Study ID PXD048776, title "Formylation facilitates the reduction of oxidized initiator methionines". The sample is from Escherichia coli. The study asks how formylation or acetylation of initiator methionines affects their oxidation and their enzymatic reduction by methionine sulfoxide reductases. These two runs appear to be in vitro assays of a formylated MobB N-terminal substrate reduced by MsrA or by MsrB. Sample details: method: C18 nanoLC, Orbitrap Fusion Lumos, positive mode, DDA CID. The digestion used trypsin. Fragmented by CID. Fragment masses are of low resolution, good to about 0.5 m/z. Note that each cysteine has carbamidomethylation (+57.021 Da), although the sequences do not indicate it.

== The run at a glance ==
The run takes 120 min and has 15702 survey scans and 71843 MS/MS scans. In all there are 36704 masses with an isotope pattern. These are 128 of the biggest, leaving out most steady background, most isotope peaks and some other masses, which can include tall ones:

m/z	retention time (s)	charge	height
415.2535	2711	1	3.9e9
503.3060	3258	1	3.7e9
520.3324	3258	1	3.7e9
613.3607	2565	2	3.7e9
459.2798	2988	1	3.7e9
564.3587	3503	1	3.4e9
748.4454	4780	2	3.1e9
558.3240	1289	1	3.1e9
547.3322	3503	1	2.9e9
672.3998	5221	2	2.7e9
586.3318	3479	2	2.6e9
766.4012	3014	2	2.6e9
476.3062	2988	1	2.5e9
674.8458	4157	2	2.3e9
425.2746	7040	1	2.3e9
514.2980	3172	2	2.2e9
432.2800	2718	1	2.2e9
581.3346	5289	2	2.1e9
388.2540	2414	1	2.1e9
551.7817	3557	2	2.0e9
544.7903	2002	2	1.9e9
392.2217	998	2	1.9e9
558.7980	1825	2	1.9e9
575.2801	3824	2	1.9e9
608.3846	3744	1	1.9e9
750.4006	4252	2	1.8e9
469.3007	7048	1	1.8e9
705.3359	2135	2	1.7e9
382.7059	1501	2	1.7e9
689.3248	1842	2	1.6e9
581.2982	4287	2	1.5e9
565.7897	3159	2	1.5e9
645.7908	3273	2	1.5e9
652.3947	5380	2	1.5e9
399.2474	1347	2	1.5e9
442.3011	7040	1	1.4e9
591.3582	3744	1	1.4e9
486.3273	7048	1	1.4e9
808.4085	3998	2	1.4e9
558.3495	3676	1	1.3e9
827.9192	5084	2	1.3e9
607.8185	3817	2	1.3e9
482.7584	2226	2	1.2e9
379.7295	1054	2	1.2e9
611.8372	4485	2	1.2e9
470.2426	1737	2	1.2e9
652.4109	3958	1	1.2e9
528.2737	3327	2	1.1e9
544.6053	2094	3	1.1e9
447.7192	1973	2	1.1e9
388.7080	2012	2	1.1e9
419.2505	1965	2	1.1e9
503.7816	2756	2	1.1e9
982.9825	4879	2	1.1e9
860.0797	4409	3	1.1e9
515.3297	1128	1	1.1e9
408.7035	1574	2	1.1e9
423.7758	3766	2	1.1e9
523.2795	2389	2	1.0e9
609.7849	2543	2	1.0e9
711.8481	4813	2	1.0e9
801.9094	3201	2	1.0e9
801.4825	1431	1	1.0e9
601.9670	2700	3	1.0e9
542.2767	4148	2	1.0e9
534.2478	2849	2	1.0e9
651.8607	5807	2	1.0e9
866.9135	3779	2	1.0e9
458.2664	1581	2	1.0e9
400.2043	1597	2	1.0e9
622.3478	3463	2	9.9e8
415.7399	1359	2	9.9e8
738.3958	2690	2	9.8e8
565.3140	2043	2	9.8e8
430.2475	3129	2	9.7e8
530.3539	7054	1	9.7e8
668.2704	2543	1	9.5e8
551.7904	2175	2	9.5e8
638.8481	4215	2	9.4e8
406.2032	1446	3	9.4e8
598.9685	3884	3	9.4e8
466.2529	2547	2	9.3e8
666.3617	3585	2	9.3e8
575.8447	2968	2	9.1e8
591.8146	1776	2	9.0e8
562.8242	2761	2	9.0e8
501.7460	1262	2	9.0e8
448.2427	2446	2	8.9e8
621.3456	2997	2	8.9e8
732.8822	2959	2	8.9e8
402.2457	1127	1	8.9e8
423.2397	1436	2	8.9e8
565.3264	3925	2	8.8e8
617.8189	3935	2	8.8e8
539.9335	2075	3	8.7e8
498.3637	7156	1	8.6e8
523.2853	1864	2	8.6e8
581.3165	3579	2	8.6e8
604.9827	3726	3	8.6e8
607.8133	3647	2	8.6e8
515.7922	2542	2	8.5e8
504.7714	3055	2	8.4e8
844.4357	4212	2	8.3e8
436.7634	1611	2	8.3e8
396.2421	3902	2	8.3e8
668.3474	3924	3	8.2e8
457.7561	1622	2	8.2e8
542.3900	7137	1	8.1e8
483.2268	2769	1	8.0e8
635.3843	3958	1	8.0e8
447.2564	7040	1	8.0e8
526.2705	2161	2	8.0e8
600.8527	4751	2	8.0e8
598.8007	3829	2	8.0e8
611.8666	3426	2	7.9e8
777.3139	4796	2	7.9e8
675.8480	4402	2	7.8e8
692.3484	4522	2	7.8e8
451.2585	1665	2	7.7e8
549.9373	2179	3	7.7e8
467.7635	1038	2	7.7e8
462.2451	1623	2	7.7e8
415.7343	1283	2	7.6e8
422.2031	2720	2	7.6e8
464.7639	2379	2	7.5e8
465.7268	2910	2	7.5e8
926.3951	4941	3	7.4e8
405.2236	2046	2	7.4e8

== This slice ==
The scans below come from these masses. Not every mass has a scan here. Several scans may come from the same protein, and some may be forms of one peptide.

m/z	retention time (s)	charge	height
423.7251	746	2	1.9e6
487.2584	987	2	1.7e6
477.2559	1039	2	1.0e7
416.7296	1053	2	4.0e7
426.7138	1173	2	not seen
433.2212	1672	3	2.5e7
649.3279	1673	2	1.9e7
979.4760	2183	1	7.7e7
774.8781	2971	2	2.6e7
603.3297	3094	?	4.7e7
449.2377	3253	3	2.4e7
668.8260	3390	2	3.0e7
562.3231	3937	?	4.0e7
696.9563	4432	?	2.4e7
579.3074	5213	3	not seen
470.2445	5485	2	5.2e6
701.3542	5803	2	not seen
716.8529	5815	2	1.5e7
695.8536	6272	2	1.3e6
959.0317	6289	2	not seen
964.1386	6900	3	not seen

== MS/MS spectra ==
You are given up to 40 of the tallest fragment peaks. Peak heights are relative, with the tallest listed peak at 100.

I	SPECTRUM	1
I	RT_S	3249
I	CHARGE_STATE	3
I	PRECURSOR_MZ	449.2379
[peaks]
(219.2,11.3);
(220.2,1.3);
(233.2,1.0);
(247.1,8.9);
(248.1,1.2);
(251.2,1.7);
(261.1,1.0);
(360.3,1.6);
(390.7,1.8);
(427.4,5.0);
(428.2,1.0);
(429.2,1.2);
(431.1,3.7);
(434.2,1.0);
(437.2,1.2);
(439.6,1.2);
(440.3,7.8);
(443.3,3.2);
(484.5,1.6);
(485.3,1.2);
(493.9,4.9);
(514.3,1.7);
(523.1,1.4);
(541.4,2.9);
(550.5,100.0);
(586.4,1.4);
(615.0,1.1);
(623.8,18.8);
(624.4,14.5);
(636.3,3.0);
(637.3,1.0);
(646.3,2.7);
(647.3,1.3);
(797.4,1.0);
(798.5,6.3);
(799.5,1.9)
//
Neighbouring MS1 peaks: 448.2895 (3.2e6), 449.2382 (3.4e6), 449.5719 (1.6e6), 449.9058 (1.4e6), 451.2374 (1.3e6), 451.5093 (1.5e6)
Peptide candidates:
1) VFLEETLTEHK: very strong
From: Curved DNA-binding protein (cbpA, P36659)
Fragment ions: y9++ (550.5), y10++ (623.8), a2+ (219.2), b2+ (247.1), y8++ (493.9), precursor-H2O+++ (443.3), y9-H2O++ (541.4)

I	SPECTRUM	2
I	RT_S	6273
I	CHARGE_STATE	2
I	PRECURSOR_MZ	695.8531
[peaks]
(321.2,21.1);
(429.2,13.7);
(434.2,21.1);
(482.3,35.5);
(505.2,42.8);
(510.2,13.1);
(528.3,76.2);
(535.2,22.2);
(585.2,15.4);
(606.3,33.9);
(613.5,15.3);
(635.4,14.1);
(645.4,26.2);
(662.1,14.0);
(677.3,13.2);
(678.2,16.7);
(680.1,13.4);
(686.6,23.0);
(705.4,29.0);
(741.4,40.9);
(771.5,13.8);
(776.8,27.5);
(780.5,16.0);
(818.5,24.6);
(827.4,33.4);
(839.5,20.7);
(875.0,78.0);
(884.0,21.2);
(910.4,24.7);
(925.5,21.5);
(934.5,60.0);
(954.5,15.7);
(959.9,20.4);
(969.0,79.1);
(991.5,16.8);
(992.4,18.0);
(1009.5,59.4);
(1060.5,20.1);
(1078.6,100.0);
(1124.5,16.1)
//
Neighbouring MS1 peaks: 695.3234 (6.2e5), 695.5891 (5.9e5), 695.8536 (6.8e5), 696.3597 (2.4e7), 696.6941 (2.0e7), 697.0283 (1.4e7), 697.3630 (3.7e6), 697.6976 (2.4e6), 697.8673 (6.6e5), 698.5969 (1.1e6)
Peptide candidates:
1) VDGQPLTQWVTF: weak
From: Regulator of sigma E protease (rseP, P0AEH2), if the peptide is right
Fragment ions: b8+ (839.5), y8+ (991.5), b10+ (1124.5), y5+ (680.1)

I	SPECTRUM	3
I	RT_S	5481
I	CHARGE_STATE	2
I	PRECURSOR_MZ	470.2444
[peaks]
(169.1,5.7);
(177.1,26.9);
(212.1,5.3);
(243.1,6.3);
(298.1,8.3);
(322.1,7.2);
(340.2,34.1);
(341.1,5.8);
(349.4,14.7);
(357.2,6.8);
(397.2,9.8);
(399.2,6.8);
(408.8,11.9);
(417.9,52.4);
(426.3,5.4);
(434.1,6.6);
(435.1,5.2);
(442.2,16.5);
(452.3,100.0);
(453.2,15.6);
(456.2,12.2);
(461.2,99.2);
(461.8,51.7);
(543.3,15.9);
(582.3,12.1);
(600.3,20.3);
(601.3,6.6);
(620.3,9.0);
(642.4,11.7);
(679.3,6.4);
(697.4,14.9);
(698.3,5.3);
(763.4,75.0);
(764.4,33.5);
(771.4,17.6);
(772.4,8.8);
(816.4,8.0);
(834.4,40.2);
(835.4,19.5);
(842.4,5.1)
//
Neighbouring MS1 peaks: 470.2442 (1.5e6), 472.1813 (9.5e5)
Peptide candidates:
1) EIPFLYAS: very strong
From: ADP-L-glycero-D-manno-heptose-6-epimerase (hldD, P67911)
Fragment ions: precursor-H2O++ (461.2), b6+ (763.4), b7+ (834.4), y3+ or b3+ (340.2), b6+ 13C (764.4), y2+ (177.1), y5+ or b5+ (600.3), b7+ 13C (835.4), y4+ (453.2), y6+ (697.4), b5-H2O+ or y5-H2O+ (582.3), b7-H2O+ (816.4), y6-H2O+ (679.3), b2+ (243.1), y6+ 13C (698.3)

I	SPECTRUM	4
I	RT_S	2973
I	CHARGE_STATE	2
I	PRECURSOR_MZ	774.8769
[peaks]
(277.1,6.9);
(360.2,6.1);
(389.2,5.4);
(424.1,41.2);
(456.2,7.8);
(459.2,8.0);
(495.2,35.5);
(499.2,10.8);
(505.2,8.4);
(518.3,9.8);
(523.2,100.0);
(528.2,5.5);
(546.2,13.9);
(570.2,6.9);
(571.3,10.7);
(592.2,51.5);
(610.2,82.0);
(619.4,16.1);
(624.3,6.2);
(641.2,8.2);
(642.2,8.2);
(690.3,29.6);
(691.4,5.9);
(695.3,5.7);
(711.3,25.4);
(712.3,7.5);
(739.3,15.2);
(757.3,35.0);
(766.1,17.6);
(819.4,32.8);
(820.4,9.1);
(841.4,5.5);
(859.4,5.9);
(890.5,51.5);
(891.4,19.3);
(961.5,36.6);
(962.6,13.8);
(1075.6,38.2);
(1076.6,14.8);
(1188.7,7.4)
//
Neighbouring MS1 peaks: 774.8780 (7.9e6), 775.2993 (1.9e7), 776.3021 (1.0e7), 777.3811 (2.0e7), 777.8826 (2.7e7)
Peptide candidates:
1) TN[Deamidated]GSLNAAEATETLR: strong
From: Penicillin-binding protein activator LpoB (lpoB, P0AB39)
Fragment ions: y8+ (890.5), y10+ (1075.6), y9+ (961.5), y7+ (819.4), y6+ (690.3), y8+ 13C (891.4), precursor-H2O++ (766.1), y5+ (619.4), y10+ 13C (1076.6), y9+ 13C (962.6), b6-NH3+ (571.3), y4+ (518.3), y7+ 13C (820.4), b7-NH3+ (642.2), b7-H2O+ (641.2), b5-H2O+ (456.2), y11+ (1188.7), b6-H2O+ (570.2), y6+ 13C (691.4), b9+ (859.4), b9-H2O+ (841.4), y3+ (389.2)

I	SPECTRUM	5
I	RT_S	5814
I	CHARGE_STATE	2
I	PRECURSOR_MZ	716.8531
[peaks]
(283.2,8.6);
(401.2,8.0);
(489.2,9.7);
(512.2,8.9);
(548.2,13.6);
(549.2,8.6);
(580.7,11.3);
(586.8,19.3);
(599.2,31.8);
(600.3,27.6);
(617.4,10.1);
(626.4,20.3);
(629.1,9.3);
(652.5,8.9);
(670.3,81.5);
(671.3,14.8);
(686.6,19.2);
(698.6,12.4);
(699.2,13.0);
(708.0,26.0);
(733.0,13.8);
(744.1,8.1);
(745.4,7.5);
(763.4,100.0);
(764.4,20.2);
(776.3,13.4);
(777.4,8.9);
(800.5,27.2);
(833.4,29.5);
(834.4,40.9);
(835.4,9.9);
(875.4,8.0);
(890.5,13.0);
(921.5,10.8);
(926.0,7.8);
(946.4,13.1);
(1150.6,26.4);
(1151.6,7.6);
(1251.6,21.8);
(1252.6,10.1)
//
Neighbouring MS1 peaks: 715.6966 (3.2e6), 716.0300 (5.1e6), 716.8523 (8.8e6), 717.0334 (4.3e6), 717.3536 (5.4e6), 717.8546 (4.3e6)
Compared with scan 3, the neutral mass is about 493.22 Da heavier. The peaks in common include that scan's b6+ and b7+. Shifted by that mass: that scan's y2+ to 670.3 (y7+ here), y4+ to 946.4 (y9+ here).
Peptide candidates:
1) EIPFLYASSAATY: very strong
From: ADP-L-glycero-D-manno-heptose-6-epimerase (hldD, P67911)
Fragment ions: b6+ (763.4), y7+ (670.3), b7+ (834.4), y6+ (599.2), y8+ (833.4), b5+ (600.3), b11+ (1150.6), precursor-H2O++ (708.0), b12+ (1251.6), b6+ 13C (764.4), y7+ 13C (671.3), y9+ (946.4), b8+ (921.5), b12+ 13C (1252.6), b7+ 13C (835.4), y5+ (512.2), y2+ (283.2), b11+ 13C (1151.6), b6-H2O+ (745.4)

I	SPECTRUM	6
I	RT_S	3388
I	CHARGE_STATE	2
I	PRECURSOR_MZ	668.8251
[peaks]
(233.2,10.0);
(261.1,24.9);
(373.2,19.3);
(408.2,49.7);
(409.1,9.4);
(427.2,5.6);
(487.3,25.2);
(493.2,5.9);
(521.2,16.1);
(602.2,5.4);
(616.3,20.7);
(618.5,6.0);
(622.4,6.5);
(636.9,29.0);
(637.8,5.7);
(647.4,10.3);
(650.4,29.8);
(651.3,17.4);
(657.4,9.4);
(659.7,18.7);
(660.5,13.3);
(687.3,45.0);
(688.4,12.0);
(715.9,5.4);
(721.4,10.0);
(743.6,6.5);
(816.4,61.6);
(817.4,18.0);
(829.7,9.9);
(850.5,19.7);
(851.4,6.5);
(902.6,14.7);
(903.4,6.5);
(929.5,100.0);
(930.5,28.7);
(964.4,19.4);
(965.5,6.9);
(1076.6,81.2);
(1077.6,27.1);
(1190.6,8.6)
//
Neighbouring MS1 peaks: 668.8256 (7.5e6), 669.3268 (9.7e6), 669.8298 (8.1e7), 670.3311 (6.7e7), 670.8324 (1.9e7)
Peptide candidates:
1) M[Oxidation]LFLEAENPEK: very strong
From: ATP-dependent Clp protease proteolytic subunit (clpP, P0A6G9)
Fragment ions: y8+ (929.5), y9+ (1076.6), y7+ (816.4), b3+ (408.2), y6+ (687.3), b5+ (650.4), y8+ 13C (930.5), y9+ 13C (1077.6), y4+ (487.3), b2+ (261.1), y5+ (616.3), b7+ (850.5), b8+ (964.4), y3+ (373.2), precursor-H2O++ (659.7), y7+ 13C (817.4), b4+ (521.2), y6+ 13C (688.4), a2+ (233.2), b6+ (721.4), b3+ 13C (409.1), b10+ (1190.6), b8+ 13C (965.5), a5+ (622.4), b7+ 13C (851.4), a4+ (493.2)

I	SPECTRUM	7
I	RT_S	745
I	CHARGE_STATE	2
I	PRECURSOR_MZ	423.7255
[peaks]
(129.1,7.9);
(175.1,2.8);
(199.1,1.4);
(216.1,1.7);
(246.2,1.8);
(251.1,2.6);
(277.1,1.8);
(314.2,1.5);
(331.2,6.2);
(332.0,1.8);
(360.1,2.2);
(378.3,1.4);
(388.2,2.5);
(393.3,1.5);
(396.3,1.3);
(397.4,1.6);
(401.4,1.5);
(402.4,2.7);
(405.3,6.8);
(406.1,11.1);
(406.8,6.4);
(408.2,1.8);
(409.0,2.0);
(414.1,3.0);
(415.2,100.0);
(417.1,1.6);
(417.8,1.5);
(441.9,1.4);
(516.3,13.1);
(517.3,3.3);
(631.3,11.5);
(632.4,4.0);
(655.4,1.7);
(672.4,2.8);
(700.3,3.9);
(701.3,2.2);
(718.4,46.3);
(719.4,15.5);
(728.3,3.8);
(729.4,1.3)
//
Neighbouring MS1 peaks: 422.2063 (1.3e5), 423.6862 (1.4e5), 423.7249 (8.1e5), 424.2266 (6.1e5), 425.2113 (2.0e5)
Peptide candidates:
1) KSDQNVR: very strong
From: Large ribosomal subunit protein uL1 (rplA, P0A7L2)
Fragment ions: precursor-H2O++ (415.2), y6+ (718.4), y6+ 13C (719.4), y4+ (516.3), y5+ (631.3), b3+ (331.2), y5+ 13C (632.4), y6-H2O+ (700.3), y4+ 13C (517.3), y1+ (175.1), b6+ (672.4), y3+ (388.2)

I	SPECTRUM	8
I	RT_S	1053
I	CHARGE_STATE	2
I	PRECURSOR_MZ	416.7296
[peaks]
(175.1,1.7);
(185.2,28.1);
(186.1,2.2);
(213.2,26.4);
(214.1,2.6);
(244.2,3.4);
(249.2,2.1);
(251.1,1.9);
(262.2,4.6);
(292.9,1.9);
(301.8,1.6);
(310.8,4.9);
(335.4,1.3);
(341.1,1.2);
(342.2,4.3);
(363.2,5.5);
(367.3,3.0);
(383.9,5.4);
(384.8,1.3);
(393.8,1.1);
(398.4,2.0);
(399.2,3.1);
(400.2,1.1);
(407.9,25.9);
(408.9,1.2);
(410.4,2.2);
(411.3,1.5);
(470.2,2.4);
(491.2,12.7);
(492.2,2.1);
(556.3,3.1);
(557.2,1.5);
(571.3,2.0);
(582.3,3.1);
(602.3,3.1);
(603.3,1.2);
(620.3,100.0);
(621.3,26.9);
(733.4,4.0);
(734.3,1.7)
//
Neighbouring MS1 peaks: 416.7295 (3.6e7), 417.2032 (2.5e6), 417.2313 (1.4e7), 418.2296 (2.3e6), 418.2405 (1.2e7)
Peptide candidates:
1) VIEQTSR: very strong
From: ATP-dependent Clp protease proteolytic subunit (clpP, P0A6G9)
Fragment ions: y5+ (620.3), a2+ (185.2), y5+ 13C (621.3), b2+ (213.2), precursor-H2O++ (407.9), y4+ (491.2), y3+ (363.2), y5++ (310.8), y2+ (262.2), b3+ (342.2), y6+ (733.4), y2-H2O+ (244.2), y5-H2O+ (602.3), y6++ (367.3), b4+ (470.2), y4+ 13C (492.2), b5+ (571.3), y1+ (175.1), y6+ 13C (734.3)

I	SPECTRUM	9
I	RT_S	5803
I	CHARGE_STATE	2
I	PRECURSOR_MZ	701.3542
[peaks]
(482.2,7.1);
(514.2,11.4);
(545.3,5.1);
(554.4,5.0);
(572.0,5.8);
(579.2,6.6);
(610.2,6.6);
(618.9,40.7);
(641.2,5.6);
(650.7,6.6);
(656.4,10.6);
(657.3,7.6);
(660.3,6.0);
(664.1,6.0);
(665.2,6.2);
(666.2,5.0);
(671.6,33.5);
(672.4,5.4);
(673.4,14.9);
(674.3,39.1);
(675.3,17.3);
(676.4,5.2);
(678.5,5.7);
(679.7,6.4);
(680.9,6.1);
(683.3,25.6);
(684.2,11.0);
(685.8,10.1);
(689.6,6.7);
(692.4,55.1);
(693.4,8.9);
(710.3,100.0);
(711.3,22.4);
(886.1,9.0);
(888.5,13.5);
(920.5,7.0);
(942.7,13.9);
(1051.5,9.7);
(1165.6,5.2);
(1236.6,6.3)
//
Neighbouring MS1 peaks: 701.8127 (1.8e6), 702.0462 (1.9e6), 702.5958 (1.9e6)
Peptide candidates:
1) TISYNLPVYNAF: very strong
From: Curved DNA-binding protein (cbpA, P36659)
Fragment ions: y6+ (710.3), precursor-H2O++ (692.4), b6-H2O+ (674.3), y6+ 13C (711.3), b8+ (888.5), y4+ (514.2), b9+ (1051.5), y8-NH3+ (920.5), b5+ (579.2), b11+ (1236.6), b10+ (1165.6)

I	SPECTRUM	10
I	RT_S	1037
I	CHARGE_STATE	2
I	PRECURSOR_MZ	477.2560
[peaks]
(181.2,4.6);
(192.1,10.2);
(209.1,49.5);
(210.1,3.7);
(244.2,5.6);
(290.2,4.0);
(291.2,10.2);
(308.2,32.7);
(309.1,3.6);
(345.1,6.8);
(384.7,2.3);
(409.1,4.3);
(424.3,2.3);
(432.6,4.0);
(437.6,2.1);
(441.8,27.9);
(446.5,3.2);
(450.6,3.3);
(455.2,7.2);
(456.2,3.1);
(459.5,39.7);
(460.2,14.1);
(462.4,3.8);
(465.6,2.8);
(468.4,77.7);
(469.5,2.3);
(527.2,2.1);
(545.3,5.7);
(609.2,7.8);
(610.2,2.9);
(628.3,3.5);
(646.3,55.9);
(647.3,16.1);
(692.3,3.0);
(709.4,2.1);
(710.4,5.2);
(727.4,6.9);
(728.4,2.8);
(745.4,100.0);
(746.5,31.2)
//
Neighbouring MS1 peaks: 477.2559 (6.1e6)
Peptide candidates:
1) AHVTAETPK: very strong
From: Toxin-antitoxin biofilm protein TabA (tabA, P0AF96)
Fragment ions: y7+ (745.4), precursor-H2O++ (468.4), y6+ (646.3), b2+ (209.1), b3+ (308.2), y7+ 13C (746.5), y8++ (441.8), y6+ 13C (647.3), b2-NH3+ (192.1), b3-NH3+ (291.2), b6+ (609.2), y7-H2O+ (727.4), y3+ (345.1), y5+ (545.3), y2+ (244.2), b7+ (710.4), a2+ (181.2), b4+ (409.1), b3-H2O+ (290.2), y6-H2O+ (628.3), b7-H2O+ (692.3), b6+ 13C (610.2), y5-H2O+ (527.2)

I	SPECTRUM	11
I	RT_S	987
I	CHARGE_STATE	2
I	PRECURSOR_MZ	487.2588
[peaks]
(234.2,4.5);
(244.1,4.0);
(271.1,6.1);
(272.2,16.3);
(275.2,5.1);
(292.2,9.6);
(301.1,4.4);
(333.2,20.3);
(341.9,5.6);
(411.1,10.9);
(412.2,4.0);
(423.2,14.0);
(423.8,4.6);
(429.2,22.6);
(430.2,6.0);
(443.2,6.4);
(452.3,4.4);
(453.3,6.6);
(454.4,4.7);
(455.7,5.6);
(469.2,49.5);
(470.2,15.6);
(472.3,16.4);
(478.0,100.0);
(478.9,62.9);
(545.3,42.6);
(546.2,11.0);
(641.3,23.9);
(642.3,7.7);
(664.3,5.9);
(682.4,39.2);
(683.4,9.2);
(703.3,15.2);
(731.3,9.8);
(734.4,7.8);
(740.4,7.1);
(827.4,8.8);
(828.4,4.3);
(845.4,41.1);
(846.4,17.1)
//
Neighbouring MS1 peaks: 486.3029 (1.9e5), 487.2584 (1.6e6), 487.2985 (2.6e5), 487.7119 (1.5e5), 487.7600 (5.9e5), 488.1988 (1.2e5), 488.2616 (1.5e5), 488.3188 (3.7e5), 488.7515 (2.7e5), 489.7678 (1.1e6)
Peptide candidates:
1) KYHPDVSK: very strong
From: Curved DNA-binding protein (cbpA, P36659)
Fragment ions: precursor-H2O++ (478.0), y5+ (545.3), y7+ (845.4), y6+ (682.4), b5+ (641.3), b3+ (429.2), y3+ (333.2), y7+ 13C (846.4), y7++ (423.2), y5+ 13C (546.2), b3-H2O+ (411.1), b2+ (292.2), y6+ 13C (683.4), b7+ (827.4), b5+ 13C (642.3), b6+ (740.4), y6-H2O+ (664.3), y6++ (341.9), b2-NH3+ (275.2), y2+ (234.2)

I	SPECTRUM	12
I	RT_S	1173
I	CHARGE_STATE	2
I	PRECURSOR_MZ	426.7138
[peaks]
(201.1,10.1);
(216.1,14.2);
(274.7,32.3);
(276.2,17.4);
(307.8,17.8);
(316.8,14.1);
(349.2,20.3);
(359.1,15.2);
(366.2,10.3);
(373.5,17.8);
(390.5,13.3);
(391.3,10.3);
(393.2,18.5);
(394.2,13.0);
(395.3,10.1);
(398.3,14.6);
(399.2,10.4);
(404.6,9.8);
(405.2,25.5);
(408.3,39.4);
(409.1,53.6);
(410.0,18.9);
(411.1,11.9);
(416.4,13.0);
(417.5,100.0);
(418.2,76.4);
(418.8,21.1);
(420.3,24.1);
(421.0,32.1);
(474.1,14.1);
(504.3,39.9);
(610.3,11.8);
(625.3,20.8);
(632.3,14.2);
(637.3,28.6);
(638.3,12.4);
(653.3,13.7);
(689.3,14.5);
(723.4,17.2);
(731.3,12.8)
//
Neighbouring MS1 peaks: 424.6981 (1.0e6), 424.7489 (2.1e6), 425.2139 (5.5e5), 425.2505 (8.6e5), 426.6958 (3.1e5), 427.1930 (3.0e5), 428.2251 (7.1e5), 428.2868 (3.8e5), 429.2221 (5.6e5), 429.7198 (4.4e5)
Peptide candidates:
1) YGQVETR: very strong
From: Acetyl esterase (aes, Q8XD38)
Fragment ions: precursor-H2O++ (417.5), y4+ (504.3), y3+ (405.2), b3+ (349.2), y2+ (276.2), y6+ (689.3), y5+ (632.3), y5++ (316.8)

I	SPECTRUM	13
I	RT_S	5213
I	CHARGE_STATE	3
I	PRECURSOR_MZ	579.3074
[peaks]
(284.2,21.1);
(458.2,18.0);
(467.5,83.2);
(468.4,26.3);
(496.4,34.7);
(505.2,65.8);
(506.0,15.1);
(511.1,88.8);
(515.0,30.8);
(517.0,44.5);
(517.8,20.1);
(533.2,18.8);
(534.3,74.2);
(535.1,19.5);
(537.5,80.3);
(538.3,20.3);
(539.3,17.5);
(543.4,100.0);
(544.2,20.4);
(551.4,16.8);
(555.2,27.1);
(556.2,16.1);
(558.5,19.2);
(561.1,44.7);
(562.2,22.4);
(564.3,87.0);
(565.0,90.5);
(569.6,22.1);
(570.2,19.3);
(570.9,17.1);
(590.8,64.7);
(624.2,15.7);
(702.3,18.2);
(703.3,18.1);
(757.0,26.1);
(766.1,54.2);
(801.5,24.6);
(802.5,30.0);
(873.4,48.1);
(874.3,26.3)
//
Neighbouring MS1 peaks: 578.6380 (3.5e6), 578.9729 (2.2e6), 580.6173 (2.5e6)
Peptide candidates:
1) YADLNDQIVSVLTQR isolated at M+1: weak
From: Uncharacterized protein GfcC (gfcC, P75883), if the peptide is right
Fragment ions: b8++ (467.5), b9++ (517.0), y7+ (802.5), y8++ or b8-H2O++ (458.2), b10-H2O++ (551.4)

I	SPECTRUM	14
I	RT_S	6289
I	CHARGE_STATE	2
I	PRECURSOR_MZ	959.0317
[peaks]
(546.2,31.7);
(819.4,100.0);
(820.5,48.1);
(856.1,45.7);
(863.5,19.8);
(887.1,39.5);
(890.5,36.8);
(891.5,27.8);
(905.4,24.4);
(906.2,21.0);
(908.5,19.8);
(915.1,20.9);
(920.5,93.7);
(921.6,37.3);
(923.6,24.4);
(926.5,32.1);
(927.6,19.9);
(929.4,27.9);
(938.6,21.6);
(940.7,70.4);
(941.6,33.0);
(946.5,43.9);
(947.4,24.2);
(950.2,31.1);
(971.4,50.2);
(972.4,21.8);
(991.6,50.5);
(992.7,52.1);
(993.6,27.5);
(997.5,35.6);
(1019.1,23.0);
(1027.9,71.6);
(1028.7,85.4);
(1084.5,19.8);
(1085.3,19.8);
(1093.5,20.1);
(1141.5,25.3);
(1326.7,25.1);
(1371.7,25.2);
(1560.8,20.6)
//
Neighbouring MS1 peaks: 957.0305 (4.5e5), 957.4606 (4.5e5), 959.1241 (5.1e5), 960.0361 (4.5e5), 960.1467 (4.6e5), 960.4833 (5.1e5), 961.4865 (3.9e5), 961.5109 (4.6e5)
Peptide candidates:
1) TLILDDAAIAGLEYTLPK: strong
From: AsmA family protein YicH (yicH, P31433)
Fragment ions: y8+ (920.5), y9+ (991.6), y8+ 13C (921.6), b10+ (997.5), b9+ (926.5), precursor-H2O++ (950.2), b15+ (1560.8), b9+ 13C (927.6), b9-H2O+ or y17++ (908.5), y7+ (863.5)

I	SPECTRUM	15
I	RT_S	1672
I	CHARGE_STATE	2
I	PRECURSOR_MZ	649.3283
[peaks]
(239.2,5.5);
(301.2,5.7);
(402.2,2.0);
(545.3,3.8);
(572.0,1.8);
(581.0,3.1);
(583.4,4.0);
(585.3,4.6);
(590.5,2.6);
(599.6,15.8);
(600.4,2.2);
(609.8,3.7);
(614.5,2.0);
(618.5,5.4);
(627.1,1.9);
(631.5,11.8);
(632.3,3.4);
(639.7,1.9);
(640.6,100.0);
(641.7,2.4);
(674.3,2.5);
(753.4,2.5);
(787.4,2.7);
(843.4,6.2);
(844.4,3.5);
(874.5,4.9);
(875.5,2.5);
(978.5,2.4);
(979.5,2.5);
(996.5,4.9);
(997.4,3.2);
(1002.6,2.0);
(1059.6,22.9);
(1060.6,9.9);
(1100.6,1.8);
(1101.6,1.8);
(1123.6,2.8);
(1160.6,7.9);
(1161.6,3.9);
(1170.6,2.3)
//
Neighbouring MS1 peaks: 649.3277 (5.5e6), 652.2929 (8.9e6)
Peptide candidates:
1) HTGQSLEQIER: very strong
From: ATP-dependent Clp protease proteolytic subunit (clpP, P0A6G9)
Fragment ions: precursor-H2O++ (640.6), y9+ (1059.6), y9+ 13C (1060.6), y10+ (1160.6), b2+ (239.2), y7+ (874.5), y10+ 13C (1161.6), y4+ (545.3), y10++ (581.0), b10+ (1123.6), y6+ (787.4), y7+ 13C (875.5), y5+ (674.3), b7+ (753.4), y8+ (1002.6)

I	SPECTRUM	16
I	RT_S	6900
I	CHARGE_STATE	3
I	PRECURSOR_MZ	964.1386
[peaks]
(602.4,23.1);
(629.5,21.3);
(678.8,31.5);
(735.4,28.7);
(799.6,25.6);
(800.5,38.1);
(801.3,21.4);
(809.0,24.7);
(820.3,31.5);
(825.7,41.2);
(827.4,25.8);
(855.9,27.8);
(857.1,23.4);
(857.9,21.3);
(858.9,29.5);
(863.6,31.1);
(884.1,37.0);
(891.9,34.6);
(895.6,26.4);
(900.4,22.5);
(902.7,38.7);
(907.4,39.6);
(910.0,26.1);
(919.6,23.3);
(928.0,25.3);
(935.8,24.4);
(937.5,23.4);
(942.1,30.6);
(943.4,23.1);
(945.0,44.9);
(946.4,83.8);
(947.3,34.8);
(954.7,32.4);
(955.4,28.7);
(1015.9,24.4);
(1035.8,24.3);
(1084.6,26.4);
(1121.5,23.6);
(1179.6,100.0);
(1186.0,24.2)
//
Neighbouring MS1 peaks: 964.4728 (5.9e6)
Peptide candidates:
1) ANAGGGVEDEDIEVLELPFSQALEM[Oxidation]IK: weak
From: GDP-mannose pyrophosphatase (nudK, Q8XBE7), if the peptide is right
Fragment ions: y10+ (1179.6), b14++ (678.8), b15++ (735.4), b22++ (1121.5), b10+ (900.4), b13++ (629.5)

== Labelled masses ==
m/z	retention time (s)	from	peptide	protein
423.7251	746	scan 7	KSDQNVR	rplA
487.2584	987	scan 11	KYHPDVSK	cbpA
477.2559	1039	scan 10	AHVTAETPK	tabA
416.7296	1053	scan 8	VIEQTSR	clpP
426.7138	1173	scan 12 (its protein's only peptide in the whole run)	YGQVETR	aes (rests on one peptide)
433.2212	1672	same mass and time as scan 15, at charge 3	HTGQSLEQIER	clpP
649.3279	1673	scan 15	HTGQSLEQIER	clpP
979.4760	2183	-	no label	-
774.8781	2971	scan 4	TN[Deamidated]GSLNAAEATETLR	lpoB
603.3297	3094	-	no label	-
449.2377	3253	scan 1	VFLEETLTEHK	cbpA
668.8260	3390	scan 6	M[Oxidation]LFLEAENPEK	clpP
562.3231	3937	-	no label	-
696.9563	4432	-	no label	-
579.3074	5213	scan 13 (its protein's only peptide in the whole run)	YADLNDQIVSVLTQR isolated at M+1 (uncertain)	gfcC, if the peptide is right (rests on one peptide)
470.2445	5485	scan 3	EIPFLYAS	hldD
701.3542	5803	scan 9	TISYNLPVYNAF	cbpA
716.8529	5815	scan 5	EIPFLYASSAATY	hldD
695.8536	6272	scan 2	VDGQPLTQWVTF (uncertain)	rseP, if the peptide is right
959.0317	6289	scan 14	TLILDDAAIAGLEYTLPK	yicH
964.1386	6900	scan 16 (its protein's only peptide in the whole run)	ANAGGGVEDEDIEVLELPFSQALEM[Oxidation]IK (uncertain)	nudK, if the peptide is right (rests on one peptide)

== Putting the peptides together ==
- Scans 1, 9 and 11: 3 peptides of Curved DNA-binding protein (cbpA, P36659). These scans cover residues 31-38, 126-136 and 138-149 of its 306 residues.
- Scans 3 and 5: 2 peptides of ADP-L-glycero-D-manno-heptose-6-epimerase (hldD, P67911). These scans cover residues 108-120 of its 310 residues.
- Scans 6, 8 and 15: 3 peptides of ATP-dependent Clp protease proteolytic subunit (clpP, P0A6G9). These scans cover residues 20-26, 61-71 and 170-180 of its 207 residues.